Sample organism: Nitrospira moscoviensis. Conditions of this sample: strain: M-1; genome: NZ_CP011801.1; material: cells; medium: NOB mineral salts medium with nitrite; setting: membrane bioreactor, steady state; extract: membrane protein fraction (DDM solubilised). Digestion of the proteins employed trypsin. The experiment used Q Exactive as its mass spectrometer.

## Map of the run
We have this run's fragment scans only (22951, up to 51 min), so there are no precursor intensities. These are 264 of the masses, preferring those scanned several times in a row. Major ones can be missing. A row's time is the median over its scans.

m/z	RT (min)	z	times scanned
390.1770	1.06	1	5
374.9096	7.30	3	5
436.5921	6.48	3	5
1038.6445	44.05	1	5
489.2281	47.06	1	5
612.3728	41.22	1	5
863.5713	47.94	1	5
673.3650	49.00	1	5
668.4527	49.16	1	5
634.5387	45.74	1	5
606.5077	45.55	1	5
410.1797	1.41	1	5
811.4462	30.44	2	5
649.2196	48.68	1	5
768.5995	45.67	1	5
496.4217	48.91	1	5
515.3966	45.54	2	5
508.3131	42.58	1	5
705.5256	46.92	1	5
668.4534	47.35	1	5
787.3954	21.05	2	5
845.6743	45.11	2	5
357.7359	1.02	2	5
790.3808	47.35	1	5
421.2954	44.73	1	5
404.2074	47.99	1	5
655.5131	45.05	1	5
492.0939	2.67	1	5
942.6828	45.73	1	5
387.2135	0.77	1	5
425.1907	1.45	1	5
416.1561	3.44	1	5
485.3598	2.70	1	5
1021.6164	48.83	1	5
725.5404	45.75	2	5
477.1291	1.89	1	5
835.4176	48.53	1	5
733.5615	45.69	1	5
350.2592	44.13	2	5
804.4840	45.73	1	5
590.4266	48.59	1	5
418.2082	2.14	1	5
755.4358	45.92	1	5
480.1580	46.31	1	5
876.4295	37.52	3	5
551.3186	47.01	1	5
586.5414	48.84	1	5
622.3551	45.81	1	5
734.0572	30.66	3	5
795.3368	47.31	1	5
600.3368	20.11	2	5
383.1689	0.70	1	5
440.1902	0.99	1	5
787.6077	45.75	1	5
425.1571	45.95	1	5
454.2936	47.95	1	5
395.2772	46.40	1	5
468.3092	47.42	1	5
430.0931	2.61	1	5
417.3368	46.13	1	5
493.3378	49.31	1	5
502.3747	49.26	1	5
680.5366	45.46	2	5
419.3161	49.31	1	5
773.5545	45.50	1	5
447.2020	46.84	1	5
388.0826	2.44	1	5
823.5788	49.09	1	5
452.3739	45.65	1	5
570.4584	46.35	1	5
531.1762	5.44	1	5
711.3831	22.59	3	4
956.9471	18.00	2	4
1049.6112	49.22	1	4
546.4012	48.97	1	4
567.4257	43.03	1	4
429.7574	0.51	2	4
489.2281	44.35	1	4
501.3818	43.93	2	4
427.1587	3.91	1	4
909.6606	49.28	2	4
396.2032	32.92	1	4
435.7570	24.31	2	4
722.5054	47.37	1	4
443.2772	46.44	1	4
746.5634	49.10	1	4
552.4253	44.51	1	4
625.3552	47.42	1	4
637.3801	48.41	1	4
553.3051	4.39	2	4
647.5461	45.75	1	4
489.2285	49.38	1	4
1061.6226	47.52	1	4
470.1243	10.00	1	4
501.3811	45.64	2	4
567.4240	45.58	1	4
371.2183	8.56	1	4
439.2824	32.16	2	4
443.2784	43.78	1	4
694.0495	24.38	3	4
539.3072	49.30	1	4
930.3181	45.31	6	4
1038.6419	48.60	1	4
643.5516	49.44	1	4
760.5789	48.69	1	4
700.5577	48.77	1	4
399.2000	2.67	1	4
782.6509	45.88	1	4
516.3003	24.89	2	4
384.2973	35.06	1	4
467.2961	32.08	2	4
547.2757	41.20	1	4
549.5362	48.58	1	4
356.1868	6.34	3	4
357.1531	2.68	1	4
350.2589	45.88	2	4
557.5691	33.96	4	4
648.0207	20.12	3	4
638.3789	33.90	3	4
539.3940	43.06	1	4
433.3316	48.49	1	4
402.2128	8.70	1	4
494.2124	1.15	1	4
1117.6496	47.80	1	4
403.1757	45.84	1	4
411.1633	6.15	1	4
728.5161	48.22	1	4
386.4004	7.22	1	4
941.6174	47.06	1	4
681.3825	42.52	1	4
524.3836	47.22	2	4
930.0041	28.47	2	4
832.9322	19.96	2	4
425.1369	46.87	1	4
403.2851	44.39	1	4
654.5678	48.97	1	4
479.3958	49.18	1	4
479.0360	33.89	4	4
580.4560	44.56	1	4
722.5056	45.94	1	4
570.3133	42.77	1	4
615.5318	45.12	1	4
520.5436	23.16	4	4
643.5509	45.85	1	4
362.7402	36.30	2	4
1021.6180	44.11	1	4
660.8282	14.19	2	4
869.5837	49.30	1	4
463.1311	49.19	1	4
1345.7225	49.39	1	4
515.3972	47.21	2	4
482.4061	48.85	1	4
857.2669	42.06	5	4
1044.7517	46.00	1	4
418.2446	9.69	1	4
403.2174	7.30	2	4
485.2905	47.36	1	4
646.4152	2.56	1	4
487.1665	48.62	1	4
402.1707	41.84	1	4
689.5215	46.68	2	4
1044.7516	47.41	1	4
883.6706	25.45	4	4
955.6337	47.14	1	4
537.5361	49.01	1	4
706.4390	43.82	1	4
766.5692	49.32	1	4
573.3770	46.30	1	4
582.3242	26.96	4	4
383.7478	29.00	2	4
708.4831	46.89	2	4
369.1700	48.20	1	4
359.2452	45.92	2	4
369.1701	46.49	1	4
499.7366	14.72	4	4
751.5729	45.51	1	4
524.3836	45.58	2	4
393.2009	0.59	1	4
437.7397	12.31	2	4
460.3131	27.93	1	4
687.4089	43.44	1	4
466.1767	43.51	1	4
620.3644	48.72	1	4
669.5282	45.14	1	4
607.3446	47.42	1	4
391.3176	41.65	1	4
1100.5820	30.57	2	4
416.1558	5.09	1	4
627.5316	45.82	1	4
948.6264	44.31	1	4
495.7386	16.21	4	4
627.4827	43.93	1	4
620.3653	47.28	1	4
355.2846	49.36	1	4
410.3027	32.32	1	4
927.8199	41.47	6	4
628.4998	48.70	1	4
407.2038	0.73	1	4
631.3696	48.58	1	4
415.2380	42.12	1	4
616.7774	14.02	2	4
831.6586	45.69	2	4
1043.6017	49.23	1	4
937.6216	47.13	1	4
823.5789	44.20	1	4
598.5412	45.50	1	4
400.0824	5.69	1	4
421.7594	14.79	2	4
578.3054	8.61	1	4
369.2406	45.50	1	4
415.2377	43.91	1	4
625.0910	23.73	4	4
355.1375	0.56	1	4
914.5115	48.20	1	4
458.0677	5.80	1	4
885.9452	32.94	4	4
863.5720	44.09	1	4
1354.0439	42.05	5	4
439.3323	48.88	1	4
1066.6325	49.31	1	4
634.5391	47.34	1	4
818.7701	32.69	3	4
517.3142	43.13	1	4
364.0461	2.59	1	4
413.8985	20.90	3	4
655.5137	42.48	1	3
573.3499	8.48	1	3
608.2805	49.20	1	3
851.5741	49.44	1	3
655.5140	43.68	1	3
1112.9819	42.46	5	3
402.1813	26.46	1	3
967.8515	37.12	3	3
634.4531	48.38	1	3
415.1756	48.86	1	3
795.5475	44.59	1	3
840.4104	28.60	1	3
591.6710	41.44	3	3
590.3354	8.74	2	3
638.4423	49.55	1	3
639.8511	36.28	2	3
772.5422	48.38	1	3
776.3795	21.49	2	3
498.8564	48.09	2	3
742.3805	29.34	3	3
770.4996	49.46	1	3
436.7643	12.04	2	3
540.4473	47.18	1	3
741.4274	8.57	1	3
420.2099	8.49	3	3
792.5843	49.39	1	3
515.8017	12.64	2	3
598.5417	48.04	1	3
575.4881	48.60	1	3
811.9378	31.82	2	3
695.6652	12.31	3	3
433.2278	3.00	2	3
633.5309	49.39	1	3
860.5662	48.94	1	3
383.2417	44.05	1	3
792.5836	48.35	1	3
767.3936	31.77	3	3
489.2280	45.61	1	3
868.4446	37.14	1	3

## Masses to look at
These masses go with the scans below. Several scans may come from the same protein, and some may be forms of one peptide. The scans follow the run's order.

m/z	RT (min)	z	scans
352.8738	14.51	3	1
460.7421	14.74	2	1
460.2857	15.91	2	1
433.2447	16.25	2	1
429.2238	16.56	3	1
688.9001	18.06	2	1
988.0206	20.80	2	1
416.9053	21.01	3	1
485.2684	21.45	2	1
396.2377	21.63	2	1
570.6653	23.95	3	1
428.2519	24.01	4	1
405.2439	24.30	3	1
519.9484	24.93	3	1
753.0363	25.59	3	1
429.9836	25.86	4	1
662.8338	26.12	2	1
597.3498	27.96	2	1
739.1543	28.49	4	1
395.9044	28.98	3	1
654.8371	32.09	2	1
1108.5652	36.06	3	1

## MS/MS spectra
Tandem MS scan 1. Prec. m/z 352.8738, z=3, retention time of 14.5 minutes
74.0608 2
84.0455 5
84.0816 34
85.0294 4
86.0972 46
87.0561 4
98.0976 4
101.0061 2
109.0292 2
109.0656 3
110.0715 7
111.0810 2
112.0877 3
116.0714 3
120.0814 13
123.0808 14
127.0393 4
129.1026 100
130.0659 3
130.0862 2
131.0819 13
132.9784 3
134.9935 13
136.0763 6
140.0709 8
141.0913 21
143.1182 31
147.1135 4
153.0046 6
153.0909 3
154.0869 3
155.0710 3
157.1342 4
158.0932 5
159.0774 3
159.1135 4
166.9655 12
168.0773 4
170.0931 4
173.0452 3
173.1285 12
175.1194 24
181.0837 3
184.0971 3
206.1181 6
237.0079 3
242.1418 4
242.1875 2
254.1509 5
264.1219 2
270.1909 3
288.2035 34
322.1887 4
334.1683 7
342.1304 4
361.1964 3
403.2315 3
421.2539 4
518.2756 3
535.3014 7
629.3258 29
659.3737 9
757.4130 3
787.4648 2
Peak identities: [(175.12, "y(1) +R"), (288.20, "y(2) +L"), (403.23, "y(3) +D"), (629.33, "y(5) +PE"), (158.09, "y(1)-NH3"), (270.19, "y(2)-H2O"), (159.11, "a(2)"), (342.13, "internal-PED"), (84.05, "immonium E-H2O"), (84.08, "immonium K-NH3"), (86.10, "immonium L/I"), (112.09, "immonium R-NH3")]
Shortlist:
1) VSLKPEDLR	firm, 98%
Source protein: Histidinol dehydrogenase (hisD, A0A0K2G8J1)

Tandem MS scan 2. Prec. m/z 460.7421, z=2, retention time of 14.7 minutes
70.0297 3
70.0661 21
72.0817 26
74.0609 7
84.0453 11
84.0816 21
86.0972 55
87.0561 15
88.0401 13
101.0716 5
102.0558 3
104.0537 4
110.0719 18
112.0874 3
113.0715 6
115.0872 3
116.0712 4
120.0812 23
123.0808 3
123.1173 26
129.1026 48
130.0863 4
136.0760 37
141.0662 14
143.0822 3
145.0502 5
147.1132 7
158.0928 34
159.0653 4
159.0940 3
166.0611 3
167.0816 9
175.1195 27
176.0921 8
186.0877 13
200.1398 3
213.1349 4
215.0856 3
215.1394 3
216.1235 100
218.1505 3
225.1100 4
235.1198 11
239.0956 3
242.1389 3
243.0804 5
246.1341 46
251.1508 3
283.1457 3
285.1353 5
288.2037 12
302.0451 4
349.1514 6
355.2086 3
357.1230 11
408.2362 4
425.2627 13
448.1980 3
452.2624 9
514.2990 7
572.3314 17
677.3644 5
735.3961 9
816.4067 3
Peak identities: [(175.12, "y(1) +R"), (288.20, "y(2) +I"), (425.26, "y(3) +H"), (572.33, "y(4) +F"), (735.40, "y(5) +Y"), (186.09, "b(2) +NA"), (349.15, "b(3) +Y"), (408.24, "y(3)-NH3"), (87.06, "a(1)"), (158.09, "a(2)"), (448.20, "internal-YFH"), (86.10, "immonium L/I"), (110.07, "immonium H"), (112.09, "immonium R-NH3"), (120.08, "immonium F"), (136.08, "immonium Y"), (159.09, "a(2) M+1")]
Shortlist:
1) NAYFHIR	firm, 99%
Source protein: Histidinol dehydrogenase (hisD, A0A0K2G8J1)

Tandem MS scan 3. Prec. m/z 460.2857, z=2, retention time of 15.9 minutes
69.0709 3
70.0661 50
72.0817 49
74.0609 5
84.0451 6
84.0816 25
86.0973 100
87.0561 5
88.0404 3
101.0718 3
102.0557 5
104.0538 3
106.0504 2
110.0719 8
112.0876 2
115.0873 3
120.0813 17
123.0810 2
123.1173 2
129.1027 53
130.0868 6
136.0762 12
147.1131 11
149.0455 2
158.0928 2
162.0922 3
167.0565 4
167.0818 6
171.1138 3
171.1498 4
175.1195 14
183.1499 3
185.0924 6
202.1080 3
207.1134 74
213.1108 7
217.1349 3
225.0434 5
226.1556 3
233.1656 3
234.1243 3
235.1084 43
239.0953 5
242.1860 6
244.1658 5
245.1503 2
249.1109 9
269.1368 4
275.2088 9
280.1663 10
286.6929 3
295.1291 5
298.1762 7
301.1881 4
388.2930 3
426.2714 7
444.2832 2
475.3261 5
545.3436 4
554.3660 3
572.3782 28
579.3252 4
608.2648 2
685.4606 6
Peak identities: [(147.11, "y(1) +K"), (275.21, "y(2) +K"), (388.29, "y(3) +L"), (475.33, "y(4) +S"), (572.38, "y(5) +P"), (286.69, "y(5) 2+"), (685.46, "y(6) +I"), (235.11, "b(2) +SF"), (129.10, "y(1)-H2O"), (130.09, "y(1)-NH3"), (554.37, "y(5)-H2O"), (207.11, "a(2)"), (167.08, "internal-PS-H2O"), (185.09, "internal-PS"), (242.19, "internal-LK"), (280.17, "internal-IPS-H2O"), (298.18, "internal-IPS"), (426.27, "internal-PSLK"), (70.07, "immonium P"), (84.08, "immonium K-NH3"), (86.10, "immonium L/I"), (120.08, "immonium F")]
Shortlist:
1) SFIPSLKK	firm, 99%
Source protein: Histidinol dehydrogenase (hisD, A0A0K2G8J1)

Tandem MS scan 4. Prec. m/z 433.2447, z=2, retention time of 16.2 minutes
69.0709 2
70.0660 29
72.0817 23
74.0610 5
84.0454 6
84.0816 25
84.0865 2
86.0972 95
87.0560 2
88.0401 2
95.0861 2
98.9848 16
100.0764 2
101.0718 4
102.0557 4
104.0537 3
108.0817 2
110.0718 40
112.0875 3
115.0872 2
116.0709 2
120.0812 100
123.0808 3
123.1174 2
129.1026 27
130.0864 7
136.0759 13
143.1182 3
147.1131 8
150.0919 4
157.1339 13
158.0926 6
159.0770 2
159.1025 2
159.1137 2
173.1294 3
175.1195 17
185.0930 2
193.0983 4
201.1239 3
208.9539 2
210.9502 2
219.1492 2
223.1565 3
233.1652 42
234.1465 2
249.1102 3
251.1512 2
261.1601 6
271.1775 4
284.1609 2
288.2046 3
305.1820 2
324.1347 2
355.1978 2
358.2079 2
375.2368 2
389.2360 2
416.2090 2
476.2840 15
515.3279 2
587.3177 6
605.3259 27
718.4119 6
Peak identities: [(175.12, "y(1) +R"), (288.20, "y(2) +I"), (375.24, "y(3) +S"), (476.28, "y(4) +T"), (605.33, "y(5) +E"), (718.41, "y(6) +L"), (261.16, "b(2) +FL"), (158.09, "y(1)-NH3"), (271.18, "y(2)-NH3"), (358.21, "y(3)-NH3"), (587.32, "y(5)-H2O"), (233.17, "a(2)"), (173.13, "internal-SI-CO"), (201.12, "internal-SI"), (74.06, "immonium T"), (84.05, "immonium E-H2O"), (86.10, "immonium L/I"), (102.06, "immonium E"), (112.09, "immonium R-NH3"), (120.08, "immonium F")]
Shortlist:
1) FLETSIR	firm, 99%
Source protein: Stress-induced protein (NITMOv2_2080, A0A0K2GD28)

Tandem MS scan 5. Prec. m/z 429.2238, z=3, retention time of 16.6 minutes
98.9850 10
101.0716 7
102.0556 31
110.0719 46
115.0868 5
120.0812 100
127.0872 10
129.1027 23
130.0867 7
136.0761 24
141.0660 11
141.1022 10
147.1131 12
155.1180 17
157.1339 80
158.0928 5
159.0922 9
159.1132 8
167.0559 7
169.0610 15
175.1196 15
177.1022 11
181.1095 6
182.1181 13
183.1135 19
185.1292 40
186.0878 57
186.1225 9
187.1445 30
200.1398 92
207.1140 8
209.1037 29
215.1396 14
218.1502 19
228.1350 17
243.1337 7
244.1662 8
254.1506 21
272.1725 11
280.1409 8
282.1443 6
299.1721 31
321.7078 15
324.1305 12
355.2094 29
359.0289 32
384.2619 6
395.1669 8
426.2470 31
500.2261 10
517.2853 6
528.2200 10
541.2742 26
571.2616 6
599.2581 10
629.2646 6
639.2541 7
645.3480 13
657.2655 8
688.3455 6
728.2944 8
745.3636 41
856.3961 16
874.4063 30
Peak identities: [(147.11, "y(1) +K"), (218.15, "y(2) +A"), (355.21, "y(3) +H"), (426.25, "y(4) +A"), (541.27, "y(5) +D"), (688.35, "y(6) +F"), (745.36, "y(7) +G"), (874.41, "y(8) +E"), (185.13, "b(2) +LA"), (299.17, "b(3) +N"), (129.10, "y(1)-H2O"), (130.09, "y(1)-NH3"), (200.14, "y(2)-H2O"), (856.40, "y(8)-H2O"), (282.14, "b(3)-NH3"), (157.13, "a(2)"), (158.09, "internal-AN-CO"), (181.11, "internal-AH-CO"), (186.09, "internal-AN"), (209.10, "internal-AH"), (215.14, "internal-IE-CO"), (228.14, "internal-NI"), (243.13, "internal-IE"), (280.14, "internal-AHA"), (324.13, "internal-DAH"), (395.17, "internal-DAHA"), (102.06, "immonium E"), (110.07, "immonium H"), (120.08, "immonium F")]
Shortlist:
1) LANIEGFDAHAK	firm, 99%
Source protein: Histidinol dehydrogenase (hisD, A0A0K2G8J1)

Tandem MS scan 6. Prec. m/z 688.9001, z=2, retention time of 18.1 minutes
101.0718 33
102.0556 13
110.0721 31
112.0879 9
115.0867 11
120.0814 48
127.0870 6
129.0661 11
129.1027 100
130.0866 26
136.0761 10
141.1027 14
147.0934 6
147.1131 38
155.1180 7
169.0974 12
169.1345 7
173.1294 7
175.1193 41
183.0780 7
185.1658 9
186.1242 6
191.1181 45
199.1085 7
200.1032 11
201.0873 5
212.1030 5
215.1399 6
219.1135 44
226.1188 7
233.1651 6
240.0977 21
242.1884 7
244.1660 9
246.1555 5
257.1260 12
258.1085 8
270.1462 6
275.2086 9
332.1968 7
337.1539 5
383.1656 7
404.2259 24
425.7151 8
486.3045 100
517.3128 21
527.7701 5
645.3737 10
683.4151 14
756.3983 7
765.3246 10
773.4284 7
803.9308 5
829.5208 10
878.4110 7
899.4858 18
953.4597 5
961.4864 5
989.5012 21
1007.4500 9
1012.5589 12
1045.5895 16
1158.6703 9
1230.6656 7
Peak identities: [(147.11, "y(1) +K"), (275.21, "y(2) +K"), (829.52, "y(7)"), (1045.59, "y(9) +TD"), (1158.67, "y(10) +I"), (219.11, "b(2) +AF"), (332.20, "b(3) +I"), (989.50, "b(9)"), (1230.67, "b(11) +LK"), (129.10, "y(1)-H2O"), (130.09, "y(1)-NH3"), (191.12, "a(2)"), (102.06, "immonium E"), (112.09, "immonium R-NH3"), (120.08, "immonium F")]
Shortlist:
1) AFITDVRGELKK	firm, 99%
Source protein: Protein translocase subunit SecE (secE, A0A0K2GAJ1)

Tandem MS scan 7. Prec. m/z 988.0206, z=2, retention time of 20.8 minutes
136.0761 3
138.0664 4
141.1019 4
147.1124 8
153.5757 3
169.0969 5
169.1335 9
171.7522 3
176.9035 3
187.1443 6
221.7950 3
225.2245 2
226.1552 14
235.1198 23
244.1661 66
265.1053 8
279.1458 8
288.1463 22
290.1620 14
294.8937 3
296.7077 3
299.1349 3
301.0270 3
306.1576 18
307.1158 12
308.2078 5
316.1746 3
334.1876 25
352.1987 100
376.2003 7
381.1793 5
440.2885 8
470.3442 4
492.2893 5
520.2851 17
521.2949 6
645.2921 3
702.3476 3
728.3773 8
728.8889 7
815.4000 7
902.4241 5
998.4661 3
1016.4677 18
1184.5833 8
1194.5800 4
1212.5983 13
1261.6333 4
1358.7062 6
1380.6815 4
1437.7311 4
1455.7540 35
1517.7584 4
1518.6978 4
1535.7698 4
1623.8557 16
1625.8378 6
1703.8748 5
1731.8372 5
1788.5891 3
Peak identities: [(147.11, "y(1) +K"), (244.17, "y(2) +P"), (440.29, "y(4) +PV"), (1261.63, "y(12)"), (1358.71, "y(13) +P"), (1455.75, "y(14) +P"), (728.38, "y(14) 2+"), (1623.86, "y(16) +PA"), (352.20, "b(3) +TIH"), (520.29, "b(5) +PA"), (1535.77, "b(15)"), (1731.84, "b(17) +PV"), (226.16, "y(2)-H2O"), (1437.73, "y(14)-H2O"), (334.19, "b(3)-H2O"), (702.35, "b(14)-H2O 2+"), (1517.76, "b(15)-H2O"), (1518.70, "b(15)-NH3"), (187.14, "a(2)"), (1703.87, "a(17)"), (141.10, "internal-PA-CO"), (169.10, "internal-PA"), (235.12, "internal-HP"), (299.13, "internal-SNP"), (306.16, "internal-HPA"), (381.18, "internal-PPGE"), (645.29, "internal-PPGEYT"), (136.08, "immonium Y")]
Shortlist:
1) TIHPAPPGEYTGLSNPVPK	good, 90%
Source protein: Putative Cytochrome c (NITMOv2_0739, A0A0K2G8B3)

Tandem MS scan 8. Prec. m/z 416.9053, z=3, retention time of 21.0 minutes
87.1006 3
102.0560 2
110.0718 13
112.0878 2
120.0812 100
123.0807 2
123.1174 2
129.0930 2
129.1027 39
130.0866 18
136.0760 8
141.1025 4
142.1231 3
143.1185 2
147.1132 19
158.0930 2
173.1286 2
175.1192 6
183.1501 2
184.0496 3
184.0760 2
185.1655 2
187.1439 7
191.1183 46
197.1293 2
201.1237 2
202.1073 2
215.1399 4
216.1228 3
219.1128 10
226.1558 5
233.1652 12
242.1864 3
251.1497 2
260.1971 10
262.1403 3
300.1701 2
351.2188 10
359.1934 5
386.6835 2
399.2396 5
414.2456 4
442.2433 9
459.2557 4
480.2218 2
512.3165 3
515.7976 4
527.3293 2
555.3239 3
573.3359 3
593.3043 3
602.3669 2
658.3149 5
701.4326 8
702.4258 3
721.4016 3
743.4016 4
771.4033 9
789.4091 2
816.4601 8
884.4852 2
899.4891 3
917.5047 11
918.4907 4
Against scan 6, this peptide measures about 128.09 Da lighter. Shared peaks include scan 6's b(2) and y(1). Moved by the same mass: scan 6's y(7) to 701.43 (y(6) here), y(9) to 917.50 (y(8) here).
Peak identities: [(147.11, "y(1) +K"), (260.20, "y(2) +L"), (602.37, "y(5) +RGE"), (701.43, "y(6) +V"), (351.22, "y(6) 2+"), (816.46, "y(7) +D"), (917.50, "y(8) +T"), (459.26, "y(8) 2+"), (515.80, "y(9) 2+ +I"), (219.11, "b(2) +AF"), (129.10, "y(1)-H2O"), (130.09, "y(1)-NH3"), (242.19, "y(2)-H2O"), (899.49, "y(8)-H2O"), (191.12, "a(2)"), (187.14, "internal-IT-CO"), (197.13, "internal-IT-H2O"), (215.14, "internal-IT"), (442.24, "internal-VRGE"), (102.06, "immonium E"), (112.09, "immonium R-NH3"), (120.08, "immonium F")]
Shortlist:
1) AFITDVRGELK	firm, 99%
Source protein: Protein translocase subunit SecE (secE, A0A0K2GAJ1)

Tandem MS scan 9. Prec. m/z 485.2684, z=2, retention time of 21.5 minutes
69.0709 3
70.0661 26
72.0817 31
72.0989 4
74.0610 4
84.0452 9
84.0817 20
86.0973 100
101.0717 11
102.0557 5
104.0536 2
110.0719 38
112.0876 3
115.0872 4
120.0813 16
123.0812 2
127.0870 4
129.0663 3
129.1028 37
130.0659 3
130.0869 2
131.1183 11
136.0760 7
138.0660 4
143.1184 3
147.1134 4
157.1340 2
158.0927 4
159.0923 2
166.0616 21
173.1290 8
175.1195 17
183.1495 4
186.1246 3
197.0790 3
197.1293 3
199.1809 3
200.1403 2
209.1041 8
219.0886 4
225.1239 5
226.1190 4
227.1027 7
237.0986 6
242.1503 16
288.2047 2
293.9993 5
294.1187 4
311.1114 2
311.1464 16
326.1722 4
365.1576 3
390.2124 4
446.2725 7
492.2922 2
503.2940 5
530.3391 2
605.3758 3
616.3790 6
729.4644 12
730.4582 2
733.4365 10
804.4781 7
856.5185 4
Peak identities: [(175.12, "y(1) +R"), (492.29, "y(4) +FLG"), (605.38, "y(5) +L"), (733.44, "y(7) +GA"), (804.48, "y(8) +A"), (166.06, "b(1) +(+27.99)-H"), (237.10, "b(2) +A"), (294.12, "b(3) +G"), (365.16, "b(4) +A"), (158.09, "y(1)-NH3"), (219.09, "b(2)-H2O"), (138.07, "a(1)"), (209.10, "a(2)"), (101.07, "internal-AG-CO"), (129.07, "internal-AG"), (242.15, "internal-GAL"), (86.10, "immonium L/I"), (110.07, "immonium H"), (112.09, "immonium R-NH3"), (120.08, "immonium F")]
Shortlist:
1) (+27.99)-HAGALFLGR	good, 90%
Source protein: Histidinol dehydrogenase (hisD, A0A0K2G8J1)

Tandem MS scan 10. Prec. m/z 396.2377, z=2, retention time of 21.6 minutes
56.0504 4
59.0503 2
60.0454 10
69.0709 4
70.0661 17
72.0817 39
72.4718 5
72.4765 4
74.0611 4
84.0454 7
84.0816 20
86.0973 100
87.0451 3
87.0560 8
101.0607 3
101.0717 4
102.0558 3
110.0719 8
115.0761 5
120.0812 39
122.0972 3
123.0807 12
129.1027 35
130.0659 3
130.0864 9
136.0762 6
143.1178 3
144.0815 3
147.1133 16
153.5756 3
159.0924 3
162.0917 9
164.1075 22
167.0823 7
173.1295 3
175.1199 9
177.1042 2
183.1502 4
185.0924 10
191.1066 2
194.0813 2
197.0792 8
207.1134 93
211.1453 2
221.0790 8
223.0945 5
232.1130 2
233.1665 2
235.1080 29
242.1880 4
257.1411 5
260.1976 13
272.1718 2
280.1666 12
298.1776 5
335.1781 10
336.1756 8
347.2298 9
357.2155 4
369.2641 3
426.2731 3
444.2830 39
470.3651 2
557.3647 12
Compared with scan 3, this peptide measures about 128.10 Da lighter. Recurring here: scan 3's b(2) and y(1). Moved by the same mass: scan 3's y(3) to 260.20 (y(2) here), y(4) to 347.23 (y(3) here), y(5) to 444.28 (y(4) here), y(6) to 557.36 (y(5) here).
Peak identities: [(147.11, "y(1) +K"), (260.20, "y(2) +L"), (347.23, "y(3) +S"), (444.28, "y(4) +P"), (557.36, "y(5) +I"), (235.11, "b(2) +SF"), (129.10, "y(1)-H2O"), (130.09, "y(1)-NH3"), (242.19, "y(2)-H2O"), (426.27, "y(4)-H2O"), (60.05, "a(1)"), (207.11, "a(2)"), (167.08, "internal-PS-H2O"), (183.15, "internal-IP-CO"), (185.09, "internal-PS"), (211.15, "internal-IP"), (280.17, "internal-IPS-H2O"), (298.18, "internal-IPS"), (70.07, "immonium P"), (84.08, "immonium K-NH3"), (86.10, "immonium L/I"), (120.08, "immonium F")]
Shortlist:
1) SFIPSLK	firm, 99%
Source protein: Histidinol dehydrogenase (hisD, A0A0K2G8J1)

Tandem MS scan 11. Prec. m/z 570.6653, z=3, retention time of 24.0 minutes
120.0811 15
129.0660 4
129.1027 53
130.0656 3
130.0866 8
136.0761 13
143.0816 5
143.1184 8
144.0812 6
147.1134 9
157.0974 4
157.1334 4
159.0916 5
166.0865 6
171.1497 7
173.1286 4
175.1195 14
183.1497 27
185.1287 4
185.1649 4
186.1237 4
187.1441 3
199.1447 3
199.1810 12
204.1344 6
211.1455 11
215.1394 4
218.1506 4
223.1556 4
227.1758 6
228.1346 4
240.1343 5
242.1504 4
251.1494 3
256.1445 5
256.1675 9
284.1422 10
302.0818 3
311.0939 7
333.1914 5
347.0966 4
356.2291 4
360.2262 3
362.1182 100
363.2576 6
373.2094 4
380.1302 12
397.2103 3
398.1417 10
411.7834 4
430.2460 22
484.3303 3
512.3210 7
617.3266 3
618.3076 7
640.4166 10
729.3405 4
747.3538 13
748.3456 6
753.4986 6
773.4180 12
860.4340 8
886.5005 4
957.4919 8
Peak identities: [(147.11, "y(1) +K"), (333.19, "y(2) +W"), (430.25, "y(3) +P"), (618.31, "y(5) +GM"), (747.35, "y(6) +E"), (860.43, "y(7) +I"), (957.49, "y(8) +P"), (484.33, "b(5)"), (640.42, "b(7) +VG"), (753.50, "b(8) +L"), (129.10, "y(1)-H2O"), (130.09, "y(1)-NH3"), (729.34, "y(6)-H2O"), (159.09, "immonium W")]
Shortlist:
1) IKKGGVGLPIEGMPWK	firm, 99%
Source protein: Putative Cytochrome c (NITMOv2_0739, A0A0K2G8B3)

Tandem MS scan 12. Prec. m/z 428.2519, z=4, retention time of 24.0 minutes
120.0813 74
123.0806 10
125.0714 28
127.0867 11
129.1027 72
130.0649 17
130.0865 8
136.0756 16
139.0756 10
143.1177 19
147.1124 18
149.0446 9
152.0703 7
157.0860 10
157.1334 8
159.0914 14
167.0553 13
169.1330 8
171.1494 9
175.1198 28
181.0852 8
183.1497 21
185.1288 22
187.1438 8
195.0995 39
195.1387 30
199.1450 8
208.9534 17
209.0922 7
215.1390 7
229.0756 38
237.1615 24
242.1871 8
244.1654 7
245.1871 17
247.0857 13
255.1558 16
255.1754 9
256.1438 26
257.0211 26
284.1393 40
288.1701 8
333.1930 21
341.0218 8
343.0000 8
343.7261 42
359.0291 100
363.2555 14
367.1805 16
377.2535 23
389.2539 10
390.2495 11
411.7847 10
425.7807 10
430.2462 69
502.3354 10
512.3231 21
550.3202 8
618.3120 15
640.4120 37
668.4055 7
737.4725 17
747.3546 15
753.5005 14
Same neutral mass as scan 11, at another charge and at about the same time. Shared peaks include scan 11's b(7), b(8), y(1), y(2), y(3), y(5) and y(6).
Peak identities: [(147.11, "y(1) +K"), (333.19, "y(2) +W"), (430.25, "y(3) +P"), (618.31, "y(5) +GM"), (747.35, "y(6) +E"), (242.19, "b(2) +IK"), (195.14, "b(6) 3+"), (640.41, "b(7) +G"), (753.50, "b(8) +L"), (377.25, "b(8) 2+"), (425.78, "b(9) 2+ +P"), (129.10, "y(1)-H2O"), (130.09, "y(1)-NH3"), (159.09, "immonium W")]
Shortlist:
1) IKKGGVGLPIEGMPWK	firm, 99%
Source protein: Putative Cytochrome c (NITMOv2_0739, A0A0K2G8B3)

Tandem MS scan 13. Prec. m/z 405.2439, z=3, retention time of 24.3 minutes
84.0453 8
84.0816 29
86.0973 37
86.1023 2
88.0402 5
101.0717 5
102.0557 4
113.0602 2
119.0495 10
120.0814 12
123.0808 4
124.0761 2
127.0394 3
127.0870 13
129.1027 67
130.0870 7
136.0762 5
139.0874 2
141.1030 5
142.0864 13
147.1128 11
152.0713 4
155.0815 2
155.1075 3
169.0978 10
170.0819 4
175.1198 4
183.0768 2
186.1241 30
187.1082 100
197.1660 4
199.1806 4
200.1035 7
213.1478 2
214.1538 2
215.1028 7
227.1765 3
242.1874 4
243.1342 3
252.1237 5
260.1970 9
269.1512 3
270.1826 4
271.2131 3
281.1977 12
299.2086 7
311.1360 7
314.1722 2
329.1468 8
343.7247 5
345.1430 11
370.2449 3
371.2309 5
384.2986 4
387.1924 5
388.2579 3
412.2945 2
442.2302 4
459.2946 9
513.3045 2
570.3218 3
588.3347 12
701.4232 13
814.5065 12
Peak identities: [(147.11, "y(1) +K"), (260.20, "y(2) +L"), (388.26, "y(3) +Q"), (459.29, "y(4) +A"), (588.33, "y(5) +E"), (701.42, "y(6) +I"), (814.51, "y(7) +L"), (215.10, "b(2) +DV"), (513.30, "b(5) +GKL"), (129.10, "y(1)-H2O"), (130.09, "y(1)-NH3"), (242.19, "y(2)-H2O"), (370.24, "y(3)-H2O"), (371.23, "y(3)-NH3"), (570.32, "y(5)-H2O"), (88.04, "a(1)"), (187.11, "a(2)"), (299.21, "internal-GKL"), (311.14, "internal-EAQ-H2O"), (314.17, "internal-IEA"), (329.15, "internal-EAQ"), (412.29, "internal-GKLI"), (442.23, "internal-IEAQ"), (84.05, "immonium E-H2O"), (84.08, "immonium K-NH3"), (86.10, "immonium L/I"), (101.07, "immonium Q"), (102.06, "immonium E")]
Shortlist:
1) DVGKLIEAQLK	firm, 99%
Source protein: Histidinol dehydrogenase (hisD, A0A0K2G8J1)

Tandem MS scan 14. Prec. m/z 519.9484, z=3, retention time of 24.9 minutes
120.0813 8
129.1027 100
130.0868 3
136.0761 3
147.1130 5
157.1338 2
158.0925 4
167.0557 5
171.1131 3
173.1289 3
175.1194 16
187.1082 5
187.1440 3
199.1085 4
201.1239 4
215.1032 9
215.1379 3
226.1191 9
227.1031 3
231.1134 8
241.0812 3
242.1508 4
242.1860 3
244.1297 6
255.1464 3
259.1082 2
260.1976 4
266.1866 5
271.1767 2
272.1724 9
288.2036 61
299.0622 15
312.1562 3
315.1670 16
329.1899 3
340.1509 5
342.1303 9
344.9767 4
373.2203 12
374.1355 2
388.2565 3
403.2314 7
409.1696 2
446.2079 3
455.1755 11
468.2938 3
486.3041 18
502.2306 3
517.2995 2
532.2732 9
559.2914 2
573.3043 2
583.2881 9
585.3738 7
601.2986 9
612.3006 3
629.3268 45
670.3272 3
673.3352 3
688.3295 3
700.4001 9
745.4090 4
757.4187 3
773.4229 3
Against scan 1, the neutral mass is about 501.22 Da heavier. Shared peaks include that scan's y(1), y(2), y(3) and y(5).
Peak identities: [(175.12, "y(1) +R"), (288.20, "y(2) +L"), (403.23, "y(3) +D"), (532.27, "y(4) +E"), (629.33, "y(5) +P"), (315.17, "y(5) 2+"), (757.42, "y(6) +K"), (259.11, "b(2) +(-17.03)-QF"), (374.14, "b(3) +D"), (502.23, "b(4) +K"), (601.30, "b(5) +V"), (688.33, "b(6) +S"), (158.09, "y(1)-NH3"), (271.18, "y(2)-NH3"), (612.30, "y(5)-NH3"), (583.29, "b(5)-H2O"), (670.33, "b(6)-H2O"), (231.11, "a(2)"), (573.30, "a(5)"), (342.13, "internal-PED"), (120.08, "immonium F")]
Shortlist:
1) (-17.03)-QFDKVSLKPEDLR	firm, 99%
Source protein: Histidinol dehydrogenase (hisD, A0A0K2G8J1)

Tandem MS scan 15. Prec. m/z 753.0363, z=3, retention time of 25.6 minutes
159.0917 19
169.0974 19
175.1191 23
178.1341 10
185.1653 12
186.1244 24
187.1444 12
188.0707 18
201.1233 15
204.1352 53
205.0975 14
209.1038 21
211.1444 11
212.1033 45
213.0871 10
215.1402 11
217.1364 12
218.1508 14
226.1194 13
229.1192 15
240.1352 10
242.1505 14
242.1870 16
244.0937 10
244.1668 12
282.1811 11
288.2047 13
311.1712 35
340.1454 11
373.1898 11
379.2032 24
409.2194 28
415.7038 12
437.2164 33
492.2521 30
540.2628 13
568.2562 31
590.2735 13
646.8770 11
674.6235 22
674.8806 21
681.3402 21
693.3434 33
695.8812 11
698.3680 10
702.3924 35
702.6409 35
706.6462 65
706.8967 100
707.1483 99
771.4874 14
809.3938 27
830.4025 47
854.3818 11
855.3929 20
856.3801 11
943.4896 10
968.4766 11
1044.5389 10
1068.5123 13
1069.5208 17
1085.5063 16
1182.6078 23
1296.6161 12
Peak identities: [(204.14, "y(2) +GK"), (693.34, "y(7)"), (830.40, "y(8) +H"), (415.70, "y(8) 2+"), (943.49, "y(9) +I"), (1044.54, "y(10) +T"), (229.12, "b(2) +LD"), (437.22, "b(4) +AH"), (568.26, "b(5) +M"), (681.34, "b(6) +L"), (809.39, "b(7) +Q"), (1085.51, "b(9) +FE"), (186.12, "y(2)-H2O"), (1296.62, "b(11)-H2O"), (201.12, "a(2)"), (409.22, "a(4)"), (540.26, "a(5)"), (340.15, "internal-AHM"), (373.19, "internal-MLQ")]
Shortlist:
1) LDAHMLQFEQTIHSSESVGK	firm, 99%
Source protein: Stress-induced protein (NITMOv2_2080, A0A0K2GD28)

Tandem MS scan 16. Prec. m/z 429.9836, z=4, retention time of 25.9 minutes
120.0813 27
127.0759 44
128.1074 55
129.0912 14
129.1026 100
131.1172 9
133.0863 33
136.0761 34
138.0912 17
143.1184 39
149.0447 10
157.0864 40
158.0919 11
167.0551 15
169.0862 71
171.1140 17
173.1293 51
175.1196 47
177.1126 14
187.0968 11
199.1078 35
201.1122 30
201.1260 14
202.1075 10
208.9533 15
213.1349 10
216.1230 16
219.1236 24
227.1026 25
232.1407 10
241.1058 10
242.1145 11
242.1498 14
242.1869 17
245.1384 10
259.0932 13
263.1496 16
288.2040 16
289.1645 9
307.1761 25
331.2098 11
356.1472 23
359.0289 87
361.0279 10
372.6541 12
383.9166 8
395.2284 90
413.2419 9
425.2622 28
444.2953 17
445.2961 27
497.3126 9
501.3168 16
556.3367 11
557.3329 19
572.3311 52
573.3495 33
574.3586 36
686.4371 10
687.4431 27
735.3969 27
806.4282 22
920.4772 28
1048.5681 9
Compared with scan 2, the neutral mass is about 796.44 Da heavier. Shared peaks include that scan's y(1), y(2), y(3), y(4) and y(5).
Peak identities: [(175.12, "y(1) +R"), (288.20, "y(2) +I"), (425.26, "y(3) +H"), (213.13, "y(3) 2+"), (572.33, "y(4) +F"), (735.40, "y(5) +Y"), (806.43, "y(6) +A"), (920.48, "y(7) +N"), (1048.57, "y(8) +K"), (201.13, "b(2) +VT"), (158.09, "y(1)-NH3"), (173.13, "a(2)"), (356.15, "internal-PEE"), (120.08, "immonium F"), (136.08, "immonium Y")]
Shortlist:
1) VTPEEIKNAYFHIR	firm, 99%
Source protein: Histidinol dehydrogenase (hisD, A0A0K2G8J1)

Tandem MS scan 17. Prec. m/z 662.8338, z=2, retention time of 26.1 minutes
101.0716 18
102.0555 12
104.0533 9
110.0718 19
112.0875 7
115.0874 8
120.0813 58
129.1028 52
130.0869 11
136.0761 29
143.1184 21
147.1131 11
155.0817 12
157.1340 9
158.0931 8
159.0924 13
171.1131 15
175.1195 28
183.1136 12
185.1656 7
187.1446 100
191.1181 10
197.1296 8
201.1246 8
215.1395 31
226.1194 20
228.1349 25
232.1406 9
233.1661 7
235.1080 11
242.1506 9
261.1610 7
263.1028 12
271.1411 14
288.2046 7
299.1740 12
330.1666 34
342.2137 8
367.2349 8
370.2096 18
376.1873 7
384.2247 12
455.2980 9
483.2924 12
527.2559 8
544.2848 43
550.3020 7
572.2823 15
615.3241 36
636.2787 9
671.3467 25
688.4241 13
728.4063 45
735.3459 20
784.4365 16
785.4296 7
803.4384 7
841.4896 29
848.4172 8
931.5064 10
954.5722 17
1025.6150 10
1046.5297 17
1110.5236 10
Peak identities: [(175.12, "y(1) +R"), (232.14, "y(2) +G"), (636.28, "y(5) +QEM(+15.99)"), (735.35, "y(6) +V"), (1110.52, "y(9) +DFL"), (215.14, "b(2) +TL"), (330.17, "b(3) +D"), (158.09, "y(1)-NH3"), (572.28, "y(5)-CH4SO"), (671.35, "y(6)-CH4SO"), (784.44, "y(7)-CH4SO"), (931.51, "y(8)-CH4SO"), (1046.53, "y(9)-CH4SO"), (197.13, "b(2)-H2O"), (187.14, "a(2)"), (376.19, "internal-LDF"), (101.07, "immonium Q"), (102.06, "immonium E"), (104.05, "immonium M"), (112.09, "immonium R-NH3"), (120.08, "immonium F")]
Shortlist:
1) TLDFLVQEM(+15.99)GR	firm, 99%
Source protein: Stress-induced protein (NITMOv2_2080, A0A0K2GD28)

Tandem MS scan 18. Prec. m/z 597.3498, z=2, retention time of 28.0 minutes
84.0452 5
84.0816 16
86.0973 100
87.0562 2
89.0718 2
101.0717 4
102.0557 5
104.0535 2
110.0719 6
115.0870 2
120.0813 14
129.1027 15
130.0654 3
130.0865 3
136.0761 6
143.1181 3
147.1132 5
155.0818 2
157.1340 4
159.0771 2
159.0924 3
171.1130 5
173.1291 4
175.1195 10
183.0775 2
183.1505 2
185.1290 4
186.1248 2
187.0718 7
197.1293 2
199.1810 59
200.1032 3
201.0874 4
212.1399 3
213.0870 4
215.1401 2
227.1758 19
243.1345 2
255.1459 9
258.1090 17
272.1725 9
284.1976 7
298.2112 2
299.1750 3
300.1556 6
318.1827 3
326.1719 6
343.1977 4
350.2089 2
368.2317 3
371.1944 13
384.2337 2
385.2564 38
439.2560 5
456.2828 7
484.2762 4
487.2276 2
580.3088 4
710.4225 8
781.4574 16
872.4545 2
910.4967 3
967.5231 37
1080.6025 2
Peak identities: [(175.12, "y(1) +R"), (272.17, "y(2) +P"), (385.26, "y(3) +L"), (299.18, "y(5) 2+ +PD"), (710.42, "y(6) +I"), (781.46, "y(7) +A"), (910.50, "y(8) +E"), (967.52, "y(9) +G"), (1080.60, "y(10) +L"), (227.18, "b(2) +LL"), (284.20, "b(3) +G"), (484.28, "b(5) +EA"), (255.15, "y(2)-NH3"), (368.23, "y(3)-NH3"), (580.31, "y(5)-NH3"), (199.18, "a(2)"), (456.28, "a(5)"), (143.12, "internal-LG-CO"), (157.13, "internal-AI-CO"), (159.08, "internal-GE-CO"), (171.11, "internal-LG"), (183.08, "internal-EA-H2O"), (185.13, "internal-AI"), (187.07, "internal-GE"), (201.09, "internal-EA"), (213.09, "internal-PD"), (258.11, "internal-GEA"), (300.16, "internal-LGE"), (326.17, "internal-IPD"), (371.19, "internal-LGEA"), (439.26, "internal-IPDL"), (84.05, "immonium E-H2O"), (86.10, "immonium L/I"), (102.06, "immonium E")]
Shortlist:
1) LLGEAIPDLPR	firm, 99%
Source protein: Stress-induced protein (NITMOv2_2080, A0A0K2GD28)

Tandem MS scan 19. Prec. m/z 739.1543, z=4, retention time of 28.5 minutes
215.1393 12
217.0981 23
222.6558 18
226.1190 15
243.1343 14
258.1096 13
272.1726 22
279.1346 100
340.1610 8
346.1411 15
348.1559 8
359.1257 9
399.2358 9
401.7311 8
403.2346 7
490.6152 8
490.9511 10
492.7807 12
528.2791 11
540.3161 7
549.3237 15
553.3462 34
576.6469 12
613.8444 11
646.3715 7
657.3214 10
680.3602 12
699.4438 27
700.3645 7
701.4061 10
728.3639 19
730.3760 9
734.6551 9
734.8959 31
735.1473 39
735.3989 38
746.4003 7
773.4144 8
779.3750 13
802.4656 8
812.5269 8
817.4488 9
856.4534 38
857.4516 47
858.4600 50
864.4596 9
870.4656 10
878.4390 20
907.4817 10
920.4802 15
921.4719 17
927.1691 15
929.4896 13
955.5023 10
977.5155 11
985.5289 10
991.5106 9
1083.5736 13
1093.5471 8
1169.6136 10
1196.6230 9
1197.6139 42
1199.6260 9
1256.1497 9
Peak identities: -
Shortlist: unassigned

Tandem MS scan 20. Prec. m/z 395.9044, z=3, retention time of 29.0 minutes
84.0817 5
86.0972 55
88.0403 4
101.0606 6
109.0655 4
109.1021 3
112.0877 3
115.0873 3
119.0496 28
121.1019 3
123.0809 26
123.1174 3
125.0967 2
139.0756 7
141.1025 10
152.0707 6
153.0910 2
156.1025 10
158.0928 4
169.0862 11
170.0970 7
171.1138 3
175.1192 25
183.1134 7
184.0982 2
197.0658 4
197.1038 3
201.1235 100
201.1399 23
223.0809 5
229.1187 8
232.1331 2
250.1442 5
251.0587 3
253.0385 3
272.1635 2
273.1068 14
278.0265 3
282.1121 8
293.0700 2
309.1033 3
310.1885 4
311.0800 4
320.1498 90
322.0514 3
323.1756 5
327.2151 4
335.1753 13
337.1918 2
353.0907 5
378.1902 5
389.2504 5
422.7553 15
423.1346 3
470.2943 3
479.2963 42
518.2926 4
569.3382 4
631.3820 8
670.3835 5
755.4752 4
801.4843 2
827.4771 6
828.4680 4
Peak identities: [(175.12, "y(1) +R"), (389.25, "y(3) +TL"), (518.29, "y(4) +E"), (631.38, "y(5) +L"), (422.76, "y(7) 2+ +GR"), (479.30, "y(8) 2+ +L"), (229.12, "b(2) +DI"), (158.09, "y(1)-NH3"), (827.48, "y(7)-NH3"), (470.29, "y(8)-H2O 2+"), (88.04, "a(1)"), (201.12, "a(2)"), (171.11, "internal-LG"), (327.22, "internal-LGR"), (86.10, "immonium L/I"), (112.09, "immonium R-NH3")]
Shortlist:
1) DILGRLETLR	firm, 99%
Source protein: Stress-induced protein (NITMOv2_2080, A0A0K2GD28)

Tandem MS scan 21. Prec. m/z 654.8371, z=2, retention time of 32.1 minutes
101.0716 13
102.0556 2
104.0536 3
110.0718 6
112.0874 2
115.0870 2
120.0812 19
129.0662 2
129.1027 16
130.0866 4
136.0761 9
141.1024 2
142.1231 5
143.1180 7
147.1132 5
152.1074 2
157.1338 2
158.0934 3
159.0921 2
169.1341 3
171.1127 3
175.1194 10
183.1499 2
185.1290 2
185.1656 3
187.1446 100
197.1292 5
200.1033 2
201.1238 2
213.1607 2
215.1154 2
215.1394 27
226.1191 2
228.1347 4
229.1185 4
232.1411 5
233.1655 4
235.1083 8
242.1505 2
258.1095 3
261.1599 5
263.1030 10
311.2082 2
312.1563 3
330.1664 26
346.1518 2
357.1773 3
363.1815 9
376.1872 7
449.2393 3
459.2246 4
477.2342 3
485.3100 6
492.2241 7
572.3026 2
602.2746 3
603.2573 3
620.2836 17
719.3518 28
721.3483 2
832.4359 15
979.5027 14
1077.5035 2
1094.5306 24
Relative to scan 17, the neutral mass is about 15.99 Da lighter. The peaks in common include that scan's b(2), b(3), y(1) and y(2). Shifted by that mass: that scan's y(5) to 620.28, y(6) to 719.35, y(9) to 1094.53.
Peak identities: [(175.12, "y(1) +R"), (232.14, "y(2) +G"), (363.18, "y(3) +M"), (492.22, "y(4) +E"), (620.28, "y(5) +Q"), (719.35, "y(6) +V"), (832.44, "y(7) +L"), (979.50, "y(8) +F"), (1094.53, "y(9) +D"), (215.14, "b(2) +TL"), (330.17, "b(3) +D"), (477.23, "b(4) +F"), (158.09, "y(1)-NH3"), (215.12, "y(2)-NH3"), (346.15, "y(3)-NH3"), (602.27, "y(5)-H2O"), (603.26, "y(5)-NH3"), (1077.50, "y(9)-NH3"), (197.13, "b(2)-H2O"), (312.16, "b(3)-H2O"), (459.22, "b(4)-H2O"), (187.14, "a(2)"), (449.24, "a(4)"), (185.17, "internal-LV-CO"), (201.12, "internal-LD-CO"), (213.16, "internal-LV"), (228.13, "internal-VQ"), (229.12, "internal-LD"), (233.17, "internal-FL-CO"), (235.11, "internal-DF-CO"), (258.11, "internal-QE"), (261.16, "internal-FL"), (263.10, "internal-DF"), (357.18, "internal-VQE"), (376.19, "internal-LDF"), (101.07, "immonium Q"), (102.06, "immonium E"), (104.05, "immonium M"), (112.09, "immonium R-NH3"), (120.08, "immonium F")]
Shortlist:
1) TLDFLVQEMGR	firm, 99%
Source protein: Stress-induced protein (NITMOv2_2080, A0A0K2GD28)

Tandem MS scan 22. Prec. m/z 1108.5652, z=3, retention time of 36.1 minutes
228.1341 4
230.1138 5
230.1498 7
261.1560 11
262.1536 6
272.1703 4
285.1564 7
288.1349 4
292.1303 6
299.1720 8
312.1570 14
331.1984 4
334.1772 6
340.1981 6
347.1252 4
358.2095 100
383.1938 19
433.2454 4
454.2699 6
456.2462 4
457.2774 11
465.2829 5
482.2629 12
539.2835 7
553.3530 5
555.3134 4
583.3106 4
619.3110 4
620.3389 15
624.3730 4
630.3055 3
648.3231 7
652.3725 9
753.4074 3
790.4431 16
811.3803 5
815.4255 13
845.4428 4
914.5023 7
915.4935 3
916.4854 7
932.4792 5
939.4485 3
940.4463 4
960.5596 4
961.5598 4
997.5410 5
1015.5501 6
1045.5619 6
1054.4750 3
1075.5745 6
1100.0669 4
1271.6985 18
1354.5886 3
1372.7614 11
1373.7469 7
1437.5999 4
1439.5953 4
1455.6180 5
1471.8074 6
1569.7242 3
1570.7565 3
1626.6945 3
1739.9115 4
Peak identities: [(261.16, "y(3) +GGK"), (358.21, "y(4) +P"), (457.28, "y(5) +V"), (620.34, "y(6) +Y"), (790.44, "y(8) +GI"), (960.56, "y(10) +AV"), (1075.57, "y(11) +D"), (1271.70, "y(13) +PV"), (1372.76, "y(14) +T"), (1471.81, "y(15) +V"), (230.15, "b(2) +TK"), (331.20, "b(3) +T"), (648.32, "b(5) +WM"), (811.38, "b(6) +Y"), (939.45, "b(7) +Q"), (1054.48, "b(8) +D"), (1354.59, "b(11) +NDA"), (1455.62, "b(12) +T"), (340.20, "y(4)-H2O"), (630.31, "b(5)-H2O"), (1437.60, "b(12)-H2O"), (228.13, "internal-QV"), (285.16, "internal-GQV"), (288.13, "internal-TW"), (292.13, "internal-YQ"), (299.17, "internal-LGQ"), (312.16, "internal-PVD"), (334.18, "internal-GIY"), (383.19, "internal-PVDA"), (433.25, "internal-VGIY"), (482.26, "internal-PVDAV"), (539.28, "internal-PVDAVG"), (961.56, "y(10) M+1")]
Shortlist:
1) TKTWMYQDNDATLGQVVTPVDAVGIYVPGGK	firm, 99%
Source protein: Histidinol dehydrogenase (hisD, A0A0K2G8J1)

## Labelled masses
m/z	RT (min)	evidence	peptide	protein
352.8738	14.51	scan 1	VSLKPEDLR	hisD
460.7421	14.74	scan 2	NAYFHIR	hisD
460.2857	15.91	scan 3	SFIPSLKK	hisD
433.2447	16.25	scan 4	FLETSIR	Stress-induced protein (A0A0K2GD28)
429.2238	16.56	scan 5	LANIEGFDAHAK	hisD
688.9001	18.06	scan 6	AFITDVRGELKK	secE
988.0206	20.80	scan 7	TIHPAPPGEYTGLSNPVPK	Putative Cytochrome c (A0A0K2G8B3)
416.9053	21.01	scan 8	AFITDVRGELK	secE
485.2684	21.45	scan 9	(+27.99)-HAGALFLGR	hisD
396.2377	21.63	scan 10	SFIPSLK	hisD
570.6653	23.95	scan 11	IKKGGVGLPIEGMPWK	Putative Cytochrome c (A0A0K2G8B3)
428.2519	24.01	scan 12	IKKGGVGLPIEGMPWK	Putative Cytochrome c (A0A0K2G8B3)
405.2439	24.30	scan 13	DVGKLIEAQLK	hisD
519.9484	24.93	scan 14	(-17.03)-QFDKVSLKPEDLR	hisD
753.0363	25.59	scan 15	LDAHMLQFEQTIHSSESVGK	Stress-induced protein (A0A0K2GD28)
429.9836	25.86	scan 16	VTPEEIKNAYFHIR	hisD
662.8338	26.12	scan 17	TLDFLVQEM(+15.99)GR	Stress-induced protein (A0A0K2GD28)
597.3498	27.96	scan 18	LLGEAIPDLPR	Stress-induced protein (A0A0K2GD28)
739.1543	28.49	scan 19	unknown	-
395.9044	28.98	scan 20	DILGRLETLR	Stress-induced protein (A0A0K2GD28)
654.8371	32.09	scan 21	TLDFLVQEMGR	Stress-induced protein (A0A0K2GD28)
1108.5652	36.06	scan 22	TKTWMYQDNDATLGQVVTPVDAVGIYVPGGK	hisD

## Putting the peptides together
- Scans 1, 2, 3, 5, 9, 10, 13, 14, 16 and 22: 10 peptides of Histidinol dehydrogenase (hisD, A0A0K2G8J1). These scans cover residues 10-17, 54-80, 103-133, 278-288, 343-351 and 409-420 of its 427 residues.
- Scans 4, 15, 17, 18, 20 and 21: 5 peptides of Stress-induced protein (NITMOv2_2080, A0A0K2GD28). These scans cover residues 29-35, 155-164, 192-202 and 223-253 of its 289 residues.
- Scans 6 and 8: 2 peptides of Protein translocase subunit SecE (secE, A0A0K2GAJ1). These scans cover residues 11-22 of its 64 residues.
- Scans 7, 11 and 12: 2 peptides of Putative Cytochrome c (NITMOv2_0739, A0A0K2G8B3). These scans cover residues 113-131 and 190-205 of its 239 residues.